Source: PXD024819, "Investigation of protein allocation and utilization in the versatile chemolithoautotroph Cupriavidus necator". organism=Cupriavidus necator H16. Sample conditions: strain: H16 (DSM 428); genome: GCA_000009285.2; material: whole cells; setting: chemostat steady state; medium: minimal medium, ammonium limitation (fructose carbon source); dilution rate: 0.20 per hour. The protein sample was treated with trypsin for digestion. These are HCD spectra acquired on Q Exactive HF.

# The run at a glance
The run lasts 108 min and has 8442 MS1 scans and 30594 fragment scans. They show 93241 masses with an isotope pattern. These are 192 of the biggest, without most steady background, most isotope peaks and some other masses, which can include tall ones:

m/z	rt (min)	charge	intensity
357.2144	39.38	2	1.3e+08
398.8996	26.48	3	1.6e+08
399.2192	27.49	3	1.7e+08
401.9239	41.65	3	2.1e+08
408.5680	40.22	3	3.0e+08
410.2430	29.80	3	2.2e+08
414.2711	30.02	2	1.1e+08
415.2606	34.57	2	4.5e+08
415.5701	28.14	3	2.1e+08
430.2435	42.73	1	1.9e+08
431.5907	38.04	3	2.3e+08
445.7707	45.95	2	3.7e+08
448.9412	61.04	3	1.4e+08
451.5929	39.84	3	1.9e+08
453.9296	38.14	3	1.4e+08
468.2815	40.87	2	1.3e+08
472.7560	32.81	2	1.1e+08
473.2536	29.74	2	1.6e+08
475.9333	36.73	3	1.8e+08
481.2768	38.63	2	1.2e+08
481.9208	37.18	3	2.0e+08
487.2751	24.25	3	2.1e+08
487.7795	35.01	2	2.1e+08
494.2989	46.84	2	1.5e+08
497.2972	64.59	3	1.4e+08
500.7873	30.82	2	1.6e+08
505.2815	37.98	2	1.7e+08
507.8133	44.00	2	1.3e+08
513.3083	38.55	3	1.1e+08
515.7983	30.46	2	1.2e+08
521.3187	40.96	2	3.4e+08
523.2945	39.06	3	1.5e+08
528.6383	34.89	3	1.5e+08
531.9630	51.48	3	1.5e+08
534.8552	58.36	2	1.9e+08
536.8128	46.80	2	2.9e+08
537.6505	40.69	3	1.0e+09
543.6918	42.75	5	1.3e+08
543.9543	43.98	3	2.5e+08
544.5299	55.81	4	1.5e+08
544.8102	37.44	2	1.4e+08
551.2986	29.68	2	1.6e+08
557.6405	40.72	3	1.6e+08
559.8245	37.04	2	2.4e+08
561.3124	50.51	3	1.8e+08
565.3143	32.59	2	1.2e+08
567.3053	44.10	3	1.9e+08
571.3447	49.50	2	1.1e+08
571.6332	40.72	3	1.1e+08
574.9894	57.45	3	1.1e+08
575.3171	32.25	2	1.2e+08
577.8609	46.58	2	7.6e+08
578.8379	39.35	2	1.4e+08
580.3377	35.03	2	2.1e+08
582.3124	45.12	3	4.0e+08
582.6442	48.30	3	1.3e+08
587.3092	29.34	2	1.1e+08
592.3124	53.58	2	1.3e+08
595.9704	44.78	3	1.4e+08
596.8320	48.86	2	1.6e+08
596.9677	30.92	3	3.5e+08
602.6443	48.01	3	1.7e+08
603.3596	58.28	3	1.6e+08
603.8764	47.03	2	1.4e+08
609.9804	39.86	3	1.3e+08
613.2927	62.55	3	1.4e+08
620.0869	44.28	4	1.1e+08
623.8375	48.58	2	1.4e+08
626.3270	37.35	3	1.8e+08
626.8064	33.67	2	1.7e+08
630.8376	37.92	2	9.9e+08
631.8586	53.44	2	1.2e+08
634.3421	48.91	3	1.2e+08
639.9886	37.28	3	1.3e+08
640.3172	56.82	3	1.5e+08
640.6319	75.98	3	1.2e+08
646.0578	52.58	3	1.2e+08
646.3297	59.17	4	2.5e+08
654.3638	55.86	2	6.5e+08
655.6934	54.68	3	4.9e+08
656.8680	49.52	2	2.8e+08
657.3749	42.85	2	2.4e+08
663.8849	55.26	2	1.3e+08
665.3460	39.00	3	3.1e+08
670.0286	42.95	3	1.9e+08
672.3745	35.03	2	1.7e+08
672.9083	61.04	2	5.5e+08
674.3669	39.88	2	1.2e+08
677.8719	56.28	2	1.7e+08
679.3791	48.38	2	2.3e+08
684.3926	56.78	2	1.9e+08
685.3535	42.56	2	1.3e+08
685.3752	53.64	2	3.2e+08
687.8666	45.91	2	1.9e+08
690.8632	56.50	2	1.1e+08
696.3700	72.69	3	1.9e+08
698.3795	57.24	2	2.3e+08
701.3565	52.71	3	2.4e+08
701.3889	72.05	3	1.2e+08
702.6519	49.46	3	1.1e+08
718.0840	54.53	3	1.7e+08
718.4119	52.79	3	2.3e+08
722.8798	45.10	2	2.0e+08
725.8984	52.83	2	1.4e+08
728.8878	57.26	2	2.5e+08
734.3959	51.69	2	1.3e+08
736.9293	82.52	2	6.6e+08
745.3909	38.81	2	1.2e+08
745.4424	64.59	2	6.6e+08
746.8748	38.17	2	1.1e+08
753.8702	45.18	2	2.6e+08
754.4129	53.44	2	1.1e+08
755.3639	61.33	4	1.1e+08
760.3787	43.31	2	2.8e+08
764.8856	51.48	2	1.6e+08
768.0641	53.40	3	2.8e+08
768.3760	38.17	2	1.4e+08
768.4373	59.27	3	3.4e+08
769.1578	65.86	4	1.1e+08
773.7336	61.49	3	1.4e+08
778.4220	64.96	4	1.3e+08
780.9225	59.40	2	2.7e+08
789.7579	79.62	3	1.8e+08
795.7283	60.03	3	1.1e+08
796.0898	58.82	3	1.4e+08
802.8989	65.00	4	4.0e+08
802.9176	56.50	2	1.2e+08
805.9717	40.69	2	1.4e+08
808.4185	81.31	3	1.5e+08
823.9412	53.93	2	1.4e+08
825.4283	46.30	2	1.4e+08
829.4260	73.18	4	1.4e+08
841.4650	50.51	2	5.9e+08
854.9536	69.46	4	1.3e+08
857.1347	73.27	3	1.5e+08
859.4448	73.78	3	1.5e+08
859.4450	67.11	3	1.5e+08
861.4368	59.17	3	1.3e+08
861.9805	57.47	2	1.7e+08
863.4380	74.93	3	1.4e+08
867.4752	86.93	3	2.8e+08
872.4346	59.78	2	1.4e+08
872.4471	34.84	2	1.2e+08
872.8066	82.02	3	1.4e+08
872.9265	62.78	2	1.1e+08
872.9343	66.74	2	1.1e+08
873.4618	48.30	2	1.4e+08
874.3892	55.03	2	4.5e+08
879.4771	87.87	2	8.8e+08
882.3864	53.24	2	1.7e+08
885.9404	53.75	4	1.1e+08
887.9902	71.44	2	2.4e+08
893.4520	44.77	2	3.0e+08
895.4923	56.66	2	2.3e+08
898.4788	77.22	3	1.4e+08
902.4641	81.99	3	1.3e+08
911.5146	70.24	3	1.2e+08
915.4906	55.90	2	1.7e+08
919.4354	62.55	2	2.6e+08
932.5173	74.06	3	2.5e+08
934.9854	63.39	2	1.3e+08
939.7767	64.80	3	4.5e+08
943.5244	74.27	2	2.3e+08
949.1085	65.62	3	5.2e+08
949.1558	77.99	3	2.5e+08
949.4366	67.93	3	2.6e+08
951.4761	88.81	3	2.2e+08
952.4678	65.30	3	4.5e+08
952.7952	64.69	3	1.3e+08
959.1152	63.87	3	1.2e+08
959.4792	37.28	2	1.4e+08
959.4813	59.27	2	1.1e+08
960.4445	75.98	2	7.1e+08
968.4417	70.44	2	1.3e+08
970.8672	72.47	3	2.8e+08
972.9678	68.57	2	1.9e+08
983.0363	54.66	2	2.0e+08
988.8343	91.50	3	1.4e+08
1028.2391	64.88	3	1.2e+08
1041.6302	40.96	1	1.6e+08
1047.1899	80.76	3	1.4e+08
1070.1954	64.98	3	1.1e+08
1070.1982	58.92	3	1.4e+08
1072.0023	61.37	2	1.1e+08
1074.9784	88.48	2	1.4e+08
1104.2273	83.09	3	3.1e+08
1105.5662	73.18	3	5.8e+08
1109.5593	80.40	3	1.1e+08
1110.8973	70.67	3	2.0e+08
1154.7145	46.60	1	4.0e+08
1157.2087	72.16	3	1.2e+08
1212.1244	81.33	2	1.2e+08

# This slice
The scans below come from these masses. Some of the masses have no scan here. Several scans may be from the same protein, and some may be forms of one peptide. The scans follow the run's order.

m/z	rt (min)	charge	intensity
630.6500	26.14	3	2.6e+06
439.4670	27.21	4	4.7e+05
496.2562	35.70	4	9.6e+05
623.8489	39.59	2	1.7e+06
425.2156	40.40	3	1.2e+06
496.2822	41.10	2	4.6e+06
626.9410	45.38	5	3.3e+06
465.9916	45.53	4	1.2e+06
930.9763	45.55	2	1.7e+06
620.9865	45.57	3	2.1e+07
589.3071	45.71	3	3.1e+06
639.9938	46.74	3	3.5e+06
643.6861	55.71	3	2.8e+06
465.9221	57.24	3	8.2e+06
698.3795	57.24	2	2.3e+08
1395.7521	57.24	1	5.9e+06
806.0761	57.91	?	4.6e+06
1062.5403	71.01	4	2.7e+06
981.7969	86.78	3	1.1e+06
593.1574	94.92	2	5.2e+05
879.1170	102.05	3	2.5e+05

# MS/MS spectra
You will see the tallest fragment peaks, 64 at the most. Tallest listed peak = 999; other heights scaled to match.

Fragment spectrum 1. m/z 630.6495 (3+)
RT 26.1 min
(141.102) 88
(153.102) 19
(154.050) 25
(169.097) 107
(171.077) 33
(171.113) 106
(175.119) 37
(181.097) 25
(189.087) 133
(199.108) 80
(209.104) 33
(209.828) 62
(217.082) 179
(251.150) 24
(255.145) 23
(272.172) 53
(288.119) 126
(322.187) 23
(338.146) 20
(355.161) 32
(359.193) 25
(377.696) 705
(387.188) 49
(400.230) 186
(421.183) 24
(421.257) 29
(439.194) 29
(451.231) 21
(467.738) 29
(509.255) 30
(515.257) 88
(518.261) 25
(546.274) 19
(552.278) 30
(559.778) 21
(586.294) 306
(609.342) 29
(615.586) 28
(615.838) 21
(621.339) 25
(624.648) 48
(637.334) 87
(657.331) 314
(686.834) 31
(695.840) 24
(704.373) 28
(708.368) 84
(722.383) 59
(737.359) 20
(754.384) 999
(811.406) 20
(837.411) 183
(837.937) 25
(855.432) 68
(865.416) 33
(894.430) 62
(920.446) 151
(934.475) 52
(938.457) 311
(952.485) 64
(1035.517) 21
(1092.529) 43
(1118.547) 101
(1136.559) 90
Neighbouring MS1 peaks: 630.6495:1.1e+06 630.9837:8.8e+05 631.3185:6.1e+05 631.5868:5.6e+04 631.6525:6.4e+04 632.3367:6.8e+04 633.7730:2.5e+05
Plausible peptides:
  SEAVLHAETPTPAADQPR - near certain, 99%
Protein: Lipoprotein-releasing system ATP-binding protein LolD (lolD, Q0KCF6)
Annotated peaks: 141.102: int PA-CO, 169.097: int PA, 171.113: int AV, 175.119: y1, 181.097: int TP-H2O, 189.087: a2, 199.108: int TP, 209.104: int HA, 217.082: b2, 251.150: int LH, 255.145: y2-NH3, 272.172: y2, 288.119: b3, 322.187: int LHA, 338.146: int HAE, 355.161: int PAAD, 359.193: a4, 377.696: y7^2, 387.188: b4, 400.230: y3, 421.257: int AVLH, 439.194: int HAET, 451.231: int LHAE, 467.738: y9-H2O^2, 509.255: b10-H2O^2, 515.257: y4, 518.261: b10^2, 559.778: b11-H2O^2, 586.294: y5, 624.648: precursor-H2O^3, 637.334: b6, 657.331: y6, 686.834: y13-H2O^2, 695.840: y13^2, 708.368: b7, 737.359: y7-NH3, 754.384: y7, 837.411: b8, 855.432: y8, 920.446: b9-H2O, 934.475: y9-H2O, 938.457: b9, 952.485: y9, 1035.517: b10, 1118.547: b11-H2O, 1136.559: b11

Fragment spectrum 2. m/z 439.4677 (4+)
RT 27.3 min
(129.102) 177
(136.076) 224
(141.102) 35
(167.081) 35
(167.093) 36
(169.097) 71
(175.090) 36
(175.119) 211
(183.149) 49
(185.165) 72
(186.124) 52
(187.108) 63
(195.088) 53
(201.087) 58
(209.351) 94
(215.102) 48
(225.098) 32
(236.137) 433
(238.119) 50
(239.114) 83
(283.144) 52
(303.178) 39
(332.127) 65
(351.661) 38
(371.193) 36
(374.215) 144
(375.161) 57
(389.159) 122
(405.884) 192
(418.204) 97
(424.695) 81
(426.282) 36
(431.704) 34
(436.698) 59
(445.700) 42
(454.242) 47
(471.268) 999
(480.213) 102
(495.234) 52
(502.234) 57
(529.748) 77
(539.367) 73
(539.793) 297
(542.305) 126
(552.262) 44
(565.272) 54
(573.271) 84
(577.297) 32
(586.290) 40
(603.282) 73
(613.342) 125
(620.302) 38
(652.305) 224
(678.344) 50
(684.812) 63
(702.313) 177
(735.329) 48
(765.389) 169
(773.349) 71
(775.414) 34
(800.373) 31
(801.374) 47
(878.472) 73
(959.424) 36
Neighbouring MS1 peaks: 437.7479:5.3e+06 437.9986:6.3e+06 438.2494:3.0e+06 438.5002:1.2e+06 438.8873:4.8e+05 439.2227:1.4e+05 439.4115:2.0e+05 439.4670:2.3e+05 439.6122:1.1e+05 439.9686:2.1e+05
Plausible peptides:
  VGC[Carbamidomethyl]HTSPHLISFNER with an M+1 precursor - very likely, 90%
Annotated peaks: 129.102: a2, 175.119: y1, 418.204: y3, 495.234: b9^2, 552.262: y14^3, 565.272: y4, 586.290: b11-H2O^2, 652.305: y5, 765.389: y6, 878.472: y7
Probably mixed in: RGLVIVTGATGSGK/3 at m/z 439.26, with 426.282: b4, 539.367: b5, 577.297: y7, 678.344: y8

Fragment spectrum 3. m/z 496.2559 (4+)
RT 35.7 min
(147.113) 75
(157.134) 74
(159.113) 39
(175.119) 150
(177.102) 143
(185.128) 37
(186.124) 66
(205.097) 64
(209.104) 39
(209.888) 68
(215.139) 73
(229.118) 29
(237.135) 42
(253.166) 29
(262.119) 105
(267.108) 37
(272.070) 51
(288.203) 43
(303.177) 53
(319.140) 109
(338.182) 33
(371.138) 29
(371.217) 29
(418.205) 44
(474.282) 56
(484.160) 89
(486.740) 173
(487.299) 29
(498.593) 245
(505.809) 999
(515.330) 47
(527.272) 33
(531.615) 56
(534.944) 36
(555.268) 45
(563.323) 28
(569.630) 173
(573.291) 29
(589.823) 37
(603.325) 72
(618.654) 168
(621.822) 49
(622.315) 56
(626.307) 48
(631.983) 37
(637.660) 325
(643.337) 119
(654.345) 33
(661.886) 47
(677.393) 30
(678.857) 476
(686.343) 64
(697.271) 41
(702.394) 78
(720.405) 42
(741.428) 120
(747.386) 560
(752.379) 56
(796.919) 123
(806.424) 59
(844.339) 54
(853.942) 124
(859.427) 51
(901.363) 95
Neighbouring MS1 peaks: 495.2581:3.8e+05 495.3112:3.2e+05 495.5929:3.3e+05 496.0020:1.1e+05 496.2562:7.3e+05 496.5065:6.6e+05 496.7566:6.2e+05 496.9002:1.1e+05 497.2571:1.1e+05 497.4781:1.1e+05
Plausible peptides:
  AGFNVHAC[Carbamidomethyl]DLRPEVLQR - near certain, 99%
Protein: L-threonate dehydrogenase (ltnD, Q0KBC7)
Annotated peaks: 175.119: y1, 177.102: int GF-CO, 205.097: int GF, 209.104: int HA, 229.118: int DL, 237.135: int VH, 262.119: int FN, 303.177: y2, 319.140: int GFN, 371.217: y6^2, 484.160: int HAC[Carbamidomethyl]D, 498.593: y12^3, 505.809: y8^2, 515.330: y4, 531.615: y13^3, 563.323: y9^2, 569.630: y14^3, 618.654: y15^3, 626.307: b6, 637.660: y16^3, 643.337: y10^2, 678.857: y11^2, 741.428: y6, 747.386: y12^2, 796.919: y13^2, 853.942: y14^2

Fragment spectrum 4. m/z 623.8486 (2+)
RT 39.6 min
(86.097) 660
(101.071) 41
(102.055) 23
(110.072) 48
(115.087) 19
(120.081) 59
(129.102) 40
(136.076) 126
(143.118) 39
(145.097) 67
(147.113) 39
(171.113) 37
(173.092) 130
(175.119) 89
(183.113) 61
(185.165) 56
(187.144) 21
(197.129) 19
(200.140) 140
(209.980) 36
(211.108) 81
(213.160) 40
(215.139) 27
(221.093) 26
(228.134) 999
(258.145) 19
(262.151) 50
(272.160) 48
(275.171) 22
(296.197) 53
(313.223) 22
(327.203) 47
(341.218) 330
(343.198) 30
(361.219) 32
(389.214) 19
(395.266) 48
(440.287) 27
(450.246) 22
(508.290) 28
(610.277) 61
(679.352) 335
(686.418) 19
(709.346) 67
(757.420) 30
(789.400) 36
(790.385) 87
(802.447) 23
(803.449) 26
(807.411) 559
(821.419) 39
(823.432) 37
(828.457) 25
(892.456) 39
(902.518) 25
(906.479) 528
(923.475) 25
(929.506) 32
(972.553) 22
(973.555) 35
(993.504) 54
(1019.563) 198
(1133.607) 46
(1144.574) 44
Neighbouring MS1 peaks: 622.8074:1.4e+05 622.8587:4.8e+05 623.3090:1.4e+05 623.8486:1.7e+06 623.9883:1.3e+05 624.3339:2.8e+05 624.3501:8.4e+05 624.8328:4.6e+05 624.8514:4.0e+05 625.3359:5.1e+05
Plausible peptides:
  INIVQGNFVSR - near certain, 99%
Protein: Outer membrane protein assembly factor BamE (bamE, Q0K704)
Annotated peaks: 86.097: Imm-L/I, 101.071: Imm-Q, 120.081: Imm-F, 175.119: y1, 185.165: int IV-CO, 200.140: a2, 211.108: b2-NH3, 213.160: int IV, 228.134: b2, 262.151: y2, 313.223: a3, 327.203: int NIV, 341.218: b3, 361.219: y3, 440.287: b4, 508.290: y4, 679.352: y6, 789.400: y7-H2O, 790.385: y7-NH3, 807.411: y7, 906.479: y8, 1019.563: y9, 1133.607: y10

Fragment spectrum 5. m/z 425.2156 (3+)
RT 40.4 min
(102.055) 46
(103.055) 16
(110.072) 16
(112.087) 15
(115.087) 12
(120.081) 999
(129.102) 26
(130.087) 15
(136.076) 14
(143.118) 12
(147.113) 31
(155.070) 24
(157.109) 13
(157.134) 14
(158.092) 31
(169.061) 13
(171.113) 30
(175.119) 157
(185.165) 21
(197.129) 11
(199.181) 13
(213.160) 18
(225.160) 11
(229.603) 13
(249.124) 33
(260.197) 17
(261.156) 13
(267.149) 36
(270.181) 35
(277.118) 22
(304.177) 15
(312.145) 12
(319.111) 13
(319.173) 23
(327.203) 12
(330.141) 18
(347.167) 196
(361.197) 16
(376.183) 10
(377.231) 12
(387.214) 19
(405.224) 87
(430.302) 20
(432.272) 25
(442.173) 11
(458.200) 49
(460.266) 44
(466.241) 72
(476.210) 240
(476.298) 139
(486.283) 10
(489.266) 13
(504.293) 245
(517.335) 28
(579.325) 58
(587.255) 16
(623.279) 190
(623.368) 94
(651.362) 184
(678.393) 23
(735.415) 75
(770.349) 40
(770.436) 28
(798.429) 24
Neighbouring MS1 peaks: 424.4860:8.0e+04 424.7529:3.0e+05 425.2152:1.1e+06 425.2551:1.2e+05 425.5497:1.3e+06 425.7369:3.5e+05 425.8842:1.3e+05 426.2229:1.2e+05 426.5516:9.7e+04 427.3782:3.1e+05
Plausible peptides:
  RFTVFFEGDR - near certain, 99%
Protein: Outer membrane protein assembly factor BamE (bamE, Q0K704)
Annotated peaks: 102.055: Imm-E, 112.087: Imm-R-NH3, 120.081: Imm-F, 157.109: y1-H2O, 158.092: y1-NH3, 175.119: y1, 229.603: y4-H2O^2, 249.124: int FT, 277.118: int FE, 304.177: b2, 312.145: y5^2, 330.141: y3-NH3, 347.167: y3, 377.231: a3, 387.214: b3-H2O, 405.224: b3, 458.200: y4-H2O, 476.210: y4, 476.298: a4, 486.283: b4-H2O, 504.293: b4, 623.279: y5, 623.368: a5, 651.362: b5, 770.349: y6, 770.436: a6, 798.429: b6
Probably mixed in: IGVIFGSR/2 at m/z 424.75, with 171.113: b2, 270.181: b3, 319.173: y3, 466.241: y4, 579.325: y5, 678.393: y6, 735.415: y7

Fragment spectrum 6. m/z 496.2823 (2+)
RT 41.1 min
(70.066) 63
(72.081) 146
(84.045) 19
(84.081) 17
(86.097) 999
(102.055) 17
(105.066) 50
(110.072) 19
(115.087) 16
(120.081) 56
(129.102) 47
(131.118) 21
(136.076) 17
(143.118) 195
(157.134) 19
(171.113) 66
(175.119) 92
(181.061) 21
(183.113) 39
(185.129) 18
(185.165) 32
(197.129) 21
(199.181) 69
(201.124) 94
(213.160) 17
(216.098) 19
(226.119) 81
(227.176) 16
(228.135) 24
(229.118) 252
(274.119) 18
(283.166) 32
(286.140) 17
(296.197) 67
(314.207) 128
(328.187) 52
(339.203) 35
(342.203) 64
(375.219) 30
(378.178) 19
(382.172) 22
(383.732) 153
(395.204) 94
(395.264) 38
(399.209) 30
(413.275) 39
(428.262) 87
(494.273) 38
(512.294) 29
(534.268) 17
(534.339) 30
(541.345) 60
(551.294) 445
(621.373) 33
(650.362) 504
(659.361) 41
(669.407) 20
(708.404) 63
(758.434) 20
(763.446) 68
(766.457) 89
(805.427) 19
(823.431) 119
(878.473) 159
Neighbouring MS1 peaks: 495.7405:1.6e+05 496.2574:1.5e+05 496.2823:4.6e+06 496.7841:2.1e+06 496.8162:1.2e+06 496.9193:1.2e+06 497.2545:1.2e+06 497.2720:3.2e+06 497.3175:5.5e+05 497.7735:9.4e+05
Plausible peptides: unknown

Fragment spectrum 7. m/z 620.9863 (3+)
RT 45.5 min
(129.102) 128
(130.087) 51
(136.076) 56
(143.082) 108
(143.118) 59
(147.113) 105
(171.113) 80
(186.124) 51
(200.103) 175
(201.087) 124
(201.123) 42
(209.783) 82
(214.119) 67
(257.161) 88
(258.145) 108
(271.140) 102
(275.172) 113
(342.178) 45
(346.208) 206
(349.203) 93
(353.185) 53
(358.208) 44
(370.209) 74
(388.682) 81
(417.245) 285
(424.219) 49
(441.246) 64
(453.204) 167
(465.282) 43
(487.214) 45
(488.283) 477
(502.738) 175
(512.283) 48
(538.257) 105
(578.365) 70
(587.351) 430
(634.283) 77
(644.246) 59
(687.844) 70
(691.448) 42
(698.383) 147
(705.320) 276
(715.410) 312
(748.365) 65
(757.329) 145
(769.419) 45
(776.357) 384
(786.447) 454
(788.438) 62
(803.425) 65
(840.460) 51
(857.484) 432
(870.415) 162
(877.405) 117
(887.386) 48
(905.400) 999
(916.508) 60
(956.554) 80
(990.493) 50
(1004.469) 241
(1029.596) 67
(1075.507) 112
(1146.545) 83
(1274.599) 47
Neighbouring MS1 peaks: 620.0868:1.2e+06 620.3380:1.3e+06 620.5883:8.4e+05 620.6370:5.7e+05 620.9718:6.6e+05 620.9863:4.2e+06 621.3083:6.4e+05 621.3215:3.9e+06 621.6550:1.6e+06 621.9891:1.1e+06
Plausible peptides:
  KQDDFAAEVAAQVAAAQK - near certain, 99%
Protein: Elongation factor Ts (tsf, Q0KA17)
Annotated peaks: 129.102: y1-H2O, 130.087: y1-NH3, 143.082: int AA, 143.118: int VA-CO, 147.113: y1, 171.113: int VA, 200.103: int AQ, 201.087: int AE, 214.119: int AAA, 257.161: b2, 258.145: y2-NH3, 271.140: int AAQ, 275.172: y2, 342.178: int AAAQ, 346.208: y3, 358.208: y7^2, 370.209: int VAAQ, 388.682: b7^2, 417.245: y4, 453.204: b8^2, 487.214: b4, 488.283: y5, 502.738: b9^2, 538.257: b10^2, 587.351: y6, 634.283: b5, 698.383: y7-NH3, 705.320: b6, 715.410: y7, 748.365: a7, 769.419: y8-NH3, 776.357: b7, 786.447: y8, 840.460: y9-NH3, 857.484: y9, 877.405: a8, 887.386: b8-H2O, 905.400: b8, 956.554: y10, 1004.469: b9, 1075.507: b10, 1146.545: b11, 1274.599: b12

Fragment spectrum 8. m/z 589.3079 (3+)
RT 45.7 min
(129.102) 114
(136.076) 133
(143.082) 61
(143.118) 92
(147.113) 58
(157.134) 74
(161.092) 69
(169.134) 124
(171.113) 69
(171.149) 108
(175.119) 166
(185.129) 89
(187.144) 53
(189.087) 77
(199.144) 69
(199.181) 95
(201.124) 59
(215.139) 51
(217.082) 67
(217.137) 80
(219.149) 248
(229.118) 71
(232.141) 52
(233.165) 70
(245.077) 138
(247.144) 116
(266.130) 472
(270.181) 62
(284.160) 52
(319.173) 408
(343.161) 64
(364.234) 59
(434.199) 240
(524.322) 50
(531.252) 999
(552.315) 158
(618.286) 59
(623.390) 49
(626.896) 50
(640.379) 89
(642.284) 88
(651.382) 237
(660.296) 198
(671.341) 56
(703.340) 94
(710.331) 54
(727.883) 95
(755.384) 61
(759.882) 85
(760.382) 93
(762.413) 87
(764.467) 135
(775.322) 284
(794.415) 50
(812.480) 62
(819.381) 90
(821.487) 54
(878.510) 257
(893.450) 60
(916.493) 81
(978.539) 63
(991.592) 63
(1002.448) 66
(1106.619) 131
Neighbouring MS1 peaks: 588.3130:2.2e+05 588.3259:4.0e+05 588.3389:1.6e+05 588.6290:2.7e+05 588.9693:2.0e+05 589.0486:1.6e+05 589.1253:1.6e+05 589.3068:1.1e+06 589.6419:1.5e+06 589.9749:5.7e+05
Plausible peptides:
  STLLHVLGGLDEPDSGR - near certain, 99%
Protein: Lipoprotein-releasing system ATP-binding protein LolD (lolD, Q0KCF6)
Annotated peaks: 143.118: int LG-CO, 161.092: a2, 171.113: int LG, 175.119: y1, 187.144: int TL-CO, 189.087: b2, 201.124: int LD-CO, 215.139: int TL, 217.082: int DE-CO, 229.118: int LD, 232.141: y2, 245.077: int DE, 266.130: y5^2, 270.181: int VLG, 284.160: b3-H2O, 319.173: y3, 343.161: int GGLD, 364.234: int LLH, 434.199: y4, 524.322: a5, 531.252: y5, 552.315: b5, 623.390: a6, 642.284: y6-H2O, 651.382: b6, 660.296: y6, 764.467: b7, 775.322: y7, 821.487: b8, 878.510: b9, 991.592: b10, 1002.448: y10, 1106.619: b11

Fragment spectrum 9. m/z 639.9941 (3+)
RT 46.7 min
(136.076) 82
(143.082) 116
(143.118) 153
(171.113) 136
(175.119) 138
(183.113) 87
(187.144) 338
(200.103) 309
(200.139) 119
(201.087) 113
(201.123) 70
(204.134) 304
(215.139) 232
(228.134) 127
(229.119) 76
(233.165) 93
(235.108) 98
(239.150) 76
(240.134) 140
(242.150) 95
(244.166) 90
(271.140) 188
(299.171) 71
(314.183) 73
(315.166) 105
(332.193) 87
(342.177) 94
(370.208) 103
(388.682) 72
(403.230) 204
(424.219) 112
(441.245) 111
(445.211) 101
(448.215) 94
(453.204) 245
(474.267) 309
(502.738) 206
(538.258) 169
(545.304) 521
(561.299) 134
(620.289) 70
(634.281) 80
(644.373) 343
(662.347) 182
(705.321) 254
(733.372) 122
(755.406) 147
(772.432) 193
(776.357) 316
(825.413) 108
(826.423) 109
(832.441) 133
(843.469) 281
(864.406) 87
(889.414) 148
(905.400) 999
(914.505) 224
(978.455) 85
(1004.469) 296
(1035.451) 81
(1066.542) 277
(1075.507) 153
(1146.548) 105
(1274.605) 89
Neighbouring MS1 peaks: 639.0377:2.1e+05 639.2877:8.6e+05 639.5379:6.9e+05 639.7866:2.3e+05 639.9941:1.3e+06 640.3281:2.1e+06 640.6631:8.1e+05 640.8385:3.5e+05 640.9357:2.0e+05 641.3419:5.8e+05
Compared with scan 7, the neutral mass is about 57.02 Da heavier. The peaks in common include scan 7's b8, b8^2, b9, b9^2, b10, b10^2, b11 and b12. Moved by the same mass: that scan's y1 to 204.134 (y2 here), y2 to 332.193 (y3 here), y3 to 403.230 (y4 here), y4 to 474.267 (y5 here), y5 to 545.304 (y6 here).
Plausible peptides:
  KQDDFAAEVAAQVAAAQKG - near certain, 99%
Protein: Elongation factor Ts (tsf, Q0KA17)
Annotated peaks: 143.082: int AA, 143.118: int VA-CO, 171.113: int VA, 200.103: int AQ, 200.139: int QV-CO, 201.087: int AE, 201.123: int EV-CO, 204.134: y2, 228.134: int QV, 229.119: int EV, 235.108: b4-H2O^2, 239.150: b2-H2O, 240.134: b2-NH3, 242.150: int VAA, 271.140: int AAQ, 299.171: int AQV, 314.183: y3-H2O, 315.166: y3-NH3, 332.193: y3, 342.177: int AAAQ, 370.208: int VAAQ, 388.682: b7^2, 403.230: y4, 453.204: b8^2, 474.267: y5, 502.738: b9^2, 538.258: b10^2, 545.304: y6, 634.281: b5, 644.373: y7, 705.321: b6, 755.406: y8-NH3, 772.432: y8, 776.357: b7, 843.469: y9, 905.400: b8, 914.505: y10, 1004.469: b9, 1075.507: b10, 1146.548: b11, 1274.605: b12
Probably mixed in: TLSFVLDAGETK/2 at m/z 640.84, with 215.139: b2, 620.289: y6, 733.372: y7, 832.441: y8, 1066.542: y10

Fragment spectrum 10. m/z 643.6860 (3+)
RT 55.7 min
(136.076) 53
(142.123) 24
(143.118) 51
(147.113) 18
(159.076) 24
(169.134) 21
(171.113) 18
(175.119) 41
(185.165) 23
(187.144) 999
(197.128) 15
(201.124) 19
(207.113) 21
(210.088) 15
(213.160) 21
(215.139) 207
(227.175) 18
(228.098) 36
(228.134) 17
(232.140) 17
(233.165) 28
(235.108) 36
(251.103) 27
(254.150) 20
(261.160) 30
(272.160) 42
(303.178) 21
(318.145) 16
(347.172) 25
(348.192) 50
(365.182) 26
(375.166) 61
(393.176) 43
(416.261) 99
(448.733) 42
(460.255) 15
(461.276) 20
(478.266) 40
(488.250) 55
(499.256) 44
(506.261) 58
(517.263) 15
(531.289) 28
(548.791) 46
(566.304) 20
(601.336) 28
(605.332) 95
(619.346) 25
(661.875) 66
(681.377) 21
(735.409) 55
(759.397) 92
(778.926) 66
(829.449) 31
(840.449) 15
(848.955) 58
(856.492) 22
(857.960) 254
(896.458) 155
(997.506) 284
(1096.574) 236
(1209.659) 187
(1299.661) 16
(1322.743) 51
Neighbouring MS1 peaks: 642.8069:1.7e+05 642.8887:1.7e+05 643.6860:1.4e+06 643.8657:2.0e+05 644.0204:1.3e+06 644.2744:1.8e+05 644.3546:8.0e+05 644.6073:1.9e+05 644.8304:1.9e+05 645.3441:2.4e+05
Plausible peptides:
  TLGTSFIIVTHDLDLAGR - near certain, 99%
Protein: Lipoprotein-releasing system ATP-binding protein LolD (lolD, Q0KCF6)
Annotated peaks: 143.118: int LG-CO, 159.076: int GT, 171.113: int LG, 175.119: y1, 185.165: int IV-CO, 187.144: a2, 197.128: b2-H2O, 201.124: int VT, 207.113: int SF-CO, 213.160: int IV, 215.139: b2, 227.175: int II, 232.140: y2, 233.165: int FI-CO, 235.108: int SF, 254.150: b3-H2O, 261.160: int FI, 272.160: b3, 303.178: y3, 348.192: int SFI, 393.176: int GTSF, 416.261: y4, 448.733: y8^2, 461.276: int SFII, 499.256: y9^2, 531.289: y5, 548.791: y10^2, 605.332: y11^2, 661.875: y12^2, 735.409: y13^2, 759.397: y7, 778.926: y14^2, 829.449: y15^2, 840.449: b16-H2O^2, 848.955: y16-H2O^2, 857.960: y16^2, 896.458: y8, 997.506: y9, 1096.574: y10, 1209.659: y11, 1322.743: y12

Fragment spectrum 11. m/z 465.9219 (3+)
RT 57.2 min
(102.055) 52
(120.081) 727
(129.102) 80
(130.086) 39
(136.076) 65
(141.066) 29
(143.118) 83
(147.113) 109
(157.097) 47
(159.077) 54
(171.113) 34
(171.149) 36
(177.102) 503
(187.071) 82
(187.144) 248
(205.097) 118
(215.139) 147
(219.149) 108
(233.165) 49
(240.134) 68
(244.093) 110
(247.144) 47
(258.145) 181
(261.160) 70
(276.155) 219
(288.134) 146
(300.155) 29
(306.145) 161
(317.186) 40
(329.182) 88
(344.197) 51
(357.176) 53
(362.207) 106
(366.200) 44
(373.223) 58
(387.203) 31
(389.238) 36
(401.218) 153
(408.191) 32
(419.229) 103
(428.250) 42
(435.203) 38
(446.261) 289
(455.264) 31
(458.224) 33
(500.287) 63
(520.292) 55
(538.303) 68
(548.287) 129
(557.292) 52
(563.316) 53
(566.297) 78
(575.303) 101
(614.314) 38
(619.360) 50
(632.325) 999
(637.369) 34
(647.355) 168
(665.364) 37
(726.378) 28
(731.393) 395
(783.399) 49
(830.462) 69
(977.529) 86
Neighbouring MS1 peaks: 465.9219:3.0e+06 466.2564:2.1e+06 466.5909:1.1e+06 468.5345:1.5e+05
Plausible peptides:
  GFTLFVVGEGIEK - near certain, 99%
Protein: Elongation factor Ts (tsf, Q0KA17)
Annotated peaks: 102.055: Imm-E, 120.081: Imm-F, 129.102: y1-H2O, 130.086: y1-NH3, 143.118: int GI-CO, 147.113: y1, 157.097: int VG, 159.077: int GE-CO, 171.113: int GI, 177.102: a2, 187.071: int GE, 187.144: int TL-CO, 205.097: b2, 215.139: int TL, 219.149: int FV-CO, 233.165: int LF-CO, 244.093: int GEG, 247.144: int FV, 258.145: y2-H2O, 261.160: int LF, 276.155: y2, 288.134: b3-H2O, 300.155: int EGI, 306.145: b3, 344.197: int FTL-H2O, 357.176: int GEGI, 362.207: int FTL, 366.200: y7^2, 389.238: y3, 401.218: b4-H2O, 419.229: b4, 428.250: y4-H2O, 446.261: y4, 538.303: a5, 548.287: b5-H2O, 557.292: y5-H2O, 566.297: b5, 575.303: y5, 614.314: y6-H2O, 632.325: y6, 637.369: a6, 647.355: b6-H2O, 665.364: b6, 731.393: y7, 830.462: y8, 977.529: y9

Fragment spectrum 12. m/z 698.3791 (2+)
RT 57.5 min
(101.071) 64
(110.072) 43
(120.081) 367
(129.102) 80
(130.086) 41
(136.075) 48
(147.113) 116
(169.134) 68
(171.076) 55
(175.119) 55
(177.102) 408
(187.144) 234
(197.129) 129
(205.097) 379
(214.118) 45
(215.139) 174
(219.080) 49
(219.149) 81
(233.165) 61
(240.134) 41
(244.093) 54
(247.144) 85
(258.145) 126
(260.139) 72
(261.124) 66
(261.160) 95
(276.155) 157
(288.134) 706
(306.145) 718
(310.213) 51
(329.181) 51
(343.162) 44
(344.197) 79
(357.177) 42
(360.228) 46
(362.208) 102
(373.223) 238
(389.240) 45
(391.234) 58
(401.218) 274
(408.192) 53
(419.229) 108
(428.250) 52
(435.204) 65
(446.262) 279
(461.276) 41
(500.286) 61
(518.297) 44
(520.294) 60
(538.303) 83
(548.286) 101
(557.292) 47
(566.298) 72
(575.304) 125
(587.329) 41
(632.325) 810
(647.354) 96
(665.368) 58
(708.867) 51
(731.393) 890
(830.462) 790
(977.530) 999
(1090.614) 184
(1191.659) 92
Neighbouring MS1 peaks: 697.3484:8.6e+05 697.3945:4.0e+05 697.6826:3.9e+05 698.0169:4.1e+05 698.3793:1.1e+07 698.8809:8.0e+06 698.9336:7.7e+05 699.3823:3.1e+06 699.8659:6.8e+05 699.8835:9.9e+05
The same neutral mass as scan 11, at another charge and at about the same time. Recurring here: that scan's y2, y3, y4, y5, y6, y7, y8 and y9.
Plausible peptides:
  GFTLFVVGEGIEK - near certain, 99%
Protein: Elongation factor Ts (tsf, Q0KA17)
Annotated peaks: 120.081: Imm-F, 129.102: y1-H2O, 130.086: y1-NH3, 147.113: y1, 177.102: a2, 187.144: int TL-CO, 197.129: int TL-H2O, 205.097: b2, 215.139: int TL, 219.149: int FV-CO, 233.165: int LF-CO, 244.093: int GEG, 247.144: int FV, 258.145: y2-H2O, 261.160: int LF, 276.155: y2, 288.134: b3-H2O, 306.145: b3, 343.162: int VGEG, 344.197: int FTL-H2O, 357.177: int GEGI, 360.228: int LFV, 362.208: int FTL, 389.240: y3, 391.234: a4, 401.218: b4-H2O, 419.229: b4, 428.250: y4-H2O, 446.262: y4, 461.276: int TLFV, 538.303: a5, 548.286: b5-H2O, 557.292: y5-H2O, 566.298: b5, 575.304: y5, 587.329: y11-H2O^2, 632.325: y6, 647.354: b6-H2O, 665.368: b6, 731.393: y7, 830.462: y8, 977.530: y9, 1090.614: y10, 1191.659: y11

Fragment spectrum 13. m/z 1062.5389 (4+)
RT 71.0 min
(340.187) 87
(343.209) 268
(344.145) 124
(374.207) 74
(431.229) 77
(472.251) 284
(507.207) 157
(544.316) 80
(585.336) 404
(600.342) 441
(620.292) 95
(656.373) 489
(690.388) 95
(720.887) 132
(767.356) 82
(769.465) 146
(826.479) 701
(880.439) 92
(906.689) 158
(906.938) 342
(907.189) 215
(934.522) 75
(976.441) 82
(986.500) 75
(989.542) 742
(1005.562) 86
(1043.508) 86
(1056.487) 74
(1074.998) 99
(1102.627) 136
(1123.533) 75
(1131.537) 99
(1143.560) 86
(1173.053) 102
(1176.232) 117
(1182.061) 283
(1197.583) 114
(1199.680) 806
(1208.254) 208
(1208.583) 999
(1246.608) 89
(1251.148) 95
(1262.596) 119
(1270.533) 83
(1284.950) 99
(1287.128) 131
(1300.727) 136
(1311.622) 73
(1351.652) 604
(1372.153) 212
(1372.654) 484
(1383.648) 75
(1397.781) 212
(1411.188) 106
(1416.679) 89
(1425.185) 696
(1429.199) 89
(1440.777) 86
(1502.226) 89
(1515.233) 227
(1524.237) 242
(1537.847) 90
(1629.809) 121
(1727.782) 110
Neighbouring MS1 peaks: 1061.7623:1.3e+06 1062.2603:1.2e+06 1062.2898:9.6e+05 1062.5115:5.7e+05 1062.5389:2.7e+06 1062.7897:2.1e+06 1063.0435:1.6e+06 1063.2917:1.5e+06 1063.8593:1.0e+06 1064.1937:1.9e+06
Plausible peptides:
  VDELGFDAVLHDATEDGNIHLTPLEFPTPIYGLAIEPAR with an M+1 precursor - near certain, 99%
Protein: Elongation factor G (fusA, A0A1U9V1I7)
Annotated peaks: 340.187: int PLE, 343.209: y3, 344.145: b3, 374.207: int PIY, 431.229: int PIYG, 472.251: y4, 544.316: int PIYGL, 585.336: y5, 600.342: y11^2, 656.373: y6, 690.388: y13-H2O^2, 826.479: y8, 989.542: y9, 1074.998: b20^2, 1102.627: y10, 1131.537: b21^2, 1173.053: b22-H2O^2, 1182.061: b22^2, 1199.680: y11, 1287.128: b24^2, 1300.727: y12, 1311.622: b12, 1351.652: b25^2, 1397.781: y13, 1416.679: b26-NH3^2, 1425.185: b26^2, 1515.233: b28-H2O^2, 1524.237: b28^2, 1727.782: b16

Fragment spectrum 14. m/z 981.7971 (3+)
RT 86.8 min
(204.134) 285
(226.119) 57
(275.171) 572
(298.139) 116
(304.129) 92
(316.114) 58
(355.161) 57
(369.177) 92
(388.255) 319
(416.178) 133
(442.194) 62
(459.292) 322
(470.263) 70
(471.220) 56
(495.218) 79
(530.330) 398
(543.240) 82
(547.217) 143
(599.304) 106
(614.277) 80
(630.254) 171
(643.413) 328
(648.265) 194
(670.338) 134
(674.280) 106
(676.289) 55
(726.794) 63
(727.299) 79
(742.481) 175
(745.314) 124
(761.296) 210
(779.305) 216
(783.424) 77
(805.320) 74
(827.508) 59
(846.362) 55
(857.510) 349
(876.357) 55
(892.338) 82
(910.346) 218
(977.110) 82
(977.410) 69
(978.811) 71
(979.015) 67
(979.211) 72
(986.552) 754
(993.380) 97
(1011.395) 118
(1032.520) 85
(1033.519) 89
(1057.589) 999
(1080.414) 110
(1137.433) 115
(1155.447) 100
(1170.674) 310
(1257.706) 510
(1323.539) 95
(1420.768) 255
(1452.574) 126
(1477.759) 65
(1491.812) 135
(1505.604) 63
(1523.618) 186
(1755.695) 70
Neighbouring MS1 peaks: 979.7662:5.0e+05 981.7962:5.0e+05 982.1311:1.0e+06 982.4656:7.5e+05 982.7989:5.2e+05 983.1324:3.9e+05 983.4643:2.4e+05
Plausible peptides:
  AASGEMTMMTSGPAEAYSLAEDVLAAIAGK - near certain, 99%
Protein: L-threonate dehydrogenase (ltnD, Q0KBC7)
Annotated peaks: 204.134: y2, 226.119: int GPA, 275.171: y3, 298.139: int PAE, 316.114: int AED, 355.161: int GPAE, 369.177: int PAEA, 388.255: y4, 416.178: b5, 459.292: y5, 530.330: y6, 547.217: b6, 630.254: b7-H2O, 643.413: y7, 648.265: b7, 742.481: y8, 761.296: b8-H2O, 779.305: b8, 857.510: y9, 892.338: b9-H2O, 910.346: b9, 986.552: y10, 993.380: b10-H2O, 1011.395: b10, 1057.589: y11, 1080.414: b11-H2O, 1137.433: b12-H2O, 1155.447: b12, 1170.674: y12, 1257.706: y13, 1323.539: b14, 1420.768: y14, 1452.574: b15, 1491.812: y15, 1505.604: b16-H2O, 1523.618: b16, 1755.695: b18-H2O

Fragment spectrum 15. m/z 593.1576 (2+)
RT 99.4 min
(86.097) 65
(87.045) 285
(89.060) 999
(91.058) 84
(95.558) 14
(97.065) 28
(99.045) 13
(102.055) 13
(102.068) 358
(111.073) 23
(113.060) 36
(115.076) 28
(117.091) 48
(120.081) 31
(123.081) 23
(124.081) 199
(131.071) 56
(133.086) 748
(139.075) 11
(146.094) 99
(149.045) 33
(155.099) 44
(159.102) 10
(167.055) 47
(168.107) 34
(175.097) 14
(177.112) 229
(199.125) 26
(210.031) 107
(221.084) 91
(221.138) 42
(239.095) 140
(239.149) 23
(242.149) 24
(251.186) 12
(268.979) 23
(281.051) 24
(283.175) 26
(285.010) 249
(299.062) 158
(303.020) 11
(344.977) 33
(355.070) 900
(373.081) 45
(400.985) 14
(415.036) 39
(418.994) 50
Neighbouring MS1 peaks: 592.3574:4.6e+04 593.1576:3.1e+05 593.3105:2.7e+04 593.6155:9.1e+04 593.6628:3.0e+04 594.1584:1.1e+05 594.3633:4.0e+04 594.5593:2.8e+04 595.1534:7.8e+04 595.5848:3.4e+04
Plausible peptides: not identified

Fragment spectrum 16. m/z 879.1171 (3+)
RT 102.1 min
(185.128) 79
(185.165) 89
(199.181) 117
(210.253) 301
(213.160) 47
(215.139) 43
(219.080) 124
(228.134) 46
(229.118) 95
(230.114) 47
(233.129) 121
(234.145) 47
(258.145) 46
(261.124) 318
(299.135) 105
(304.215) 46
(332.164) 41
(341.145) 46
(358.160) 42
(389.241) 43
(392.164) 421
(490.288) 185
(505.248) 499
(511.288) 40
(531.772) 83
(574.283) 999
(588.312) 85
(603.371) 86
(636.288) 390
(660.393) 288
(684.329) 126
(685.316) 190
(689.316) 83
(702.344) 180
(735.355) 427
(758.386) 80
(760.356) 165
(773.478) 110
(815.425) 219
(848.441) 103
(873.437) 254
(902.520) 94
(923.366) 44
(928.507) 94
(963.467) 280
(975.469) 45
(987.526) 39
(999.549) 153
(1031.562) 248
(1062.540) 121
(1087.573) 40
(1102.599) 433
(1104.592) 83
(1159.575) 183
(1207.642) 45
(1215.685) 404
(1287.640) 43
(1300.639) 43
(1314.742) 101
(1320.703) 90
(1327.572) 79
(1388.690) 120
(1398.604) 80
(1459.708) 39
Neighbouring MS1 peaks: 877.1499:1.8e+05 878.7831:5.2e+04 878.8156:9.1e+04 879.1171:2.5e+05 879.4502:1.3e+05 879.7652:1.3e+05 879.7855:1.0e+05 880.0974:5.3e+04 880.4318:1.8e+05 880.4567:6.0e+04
Plausible peptides: no reliable match

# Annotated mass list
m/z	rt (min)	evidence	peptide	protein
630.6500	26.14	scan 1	SEAVLHAETPTPAADQPR	lolD
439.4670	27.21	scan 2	VGC[Carbamidomethyl]HTSPHLISFNER with an M+1 precursor	-
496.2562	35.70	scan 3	AGFNVHAC[Carbamidomethyl]DLRPEVLQR	ltnD
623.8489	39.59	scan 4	INIVQGNFVSR	bamE
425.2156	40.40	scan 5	RFTVFFEGDR	bamE
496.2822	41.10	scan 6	unlabelled	-
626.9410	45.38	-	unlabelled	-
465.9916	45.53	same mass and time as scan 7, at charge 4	KQDDFAAEVAAQVAAAQK	tsf
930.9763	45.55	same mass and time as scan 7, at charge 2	KQDDFAAEVAAQVAAAQK	tsf
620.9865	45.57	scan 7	KQDDFAAEVAAQVAAAQK	tsf
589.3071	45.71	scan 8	STLLHVLGGLDEPDSGR	lolD
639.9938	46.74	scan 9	KQDDFAAEVAAQVAAAQKG	tsf
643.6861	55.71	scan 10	TLGTSFIIVTHDLDLAGR	lolD
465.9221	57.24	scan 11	GFTLFVVGEGIEK	tsf
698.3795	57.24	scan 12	GFTLFVVGEGIEK	tsf
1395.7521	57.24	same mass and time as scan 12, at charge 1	GFTLFVVGEGIEK	tsf
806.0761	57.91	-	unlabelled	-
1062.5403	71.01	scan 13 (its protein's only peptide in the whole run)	VDELGFDAVLHDATEDGNIHLTPLEFPTPIYGLAIEPAR with an M+1 precursor	fusA (rests on one peptide)
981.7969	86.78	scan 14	AASGEMTMMTSGPAEAYSLAEDVLAAIAGK	ltnD
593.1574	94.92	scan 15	unlabelled	-
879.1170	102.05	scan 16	unlabelled	-

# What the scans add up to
- Scans 1, 8 and 10: 3 peptides of Lipoprotein-releasing system ATP-binding protein LolD (lolD, Q0KCF6). These scans cover residues 2-19, 68-84 and 213-230 of its 246 residues.
- Scans 3 and 14: 2 peptides of L-threonate dehydrogenase (ltnD, Q0KBC7). These scans cover residues 24-40 and 129-158 of its 297 residues.
- Scans 4 and 5: 2 peptides of Outer membrane protein assembly factor BamE (bamE, Q0K704). These scans cover residues 46-56 and 107-116 of its 207 residues.
- Scans 7, 9, 11 and 12: 3 peptides of Elongation factor Ts (tsf, Q0KA17). These scans cover residues 261-292 of its 292 residues.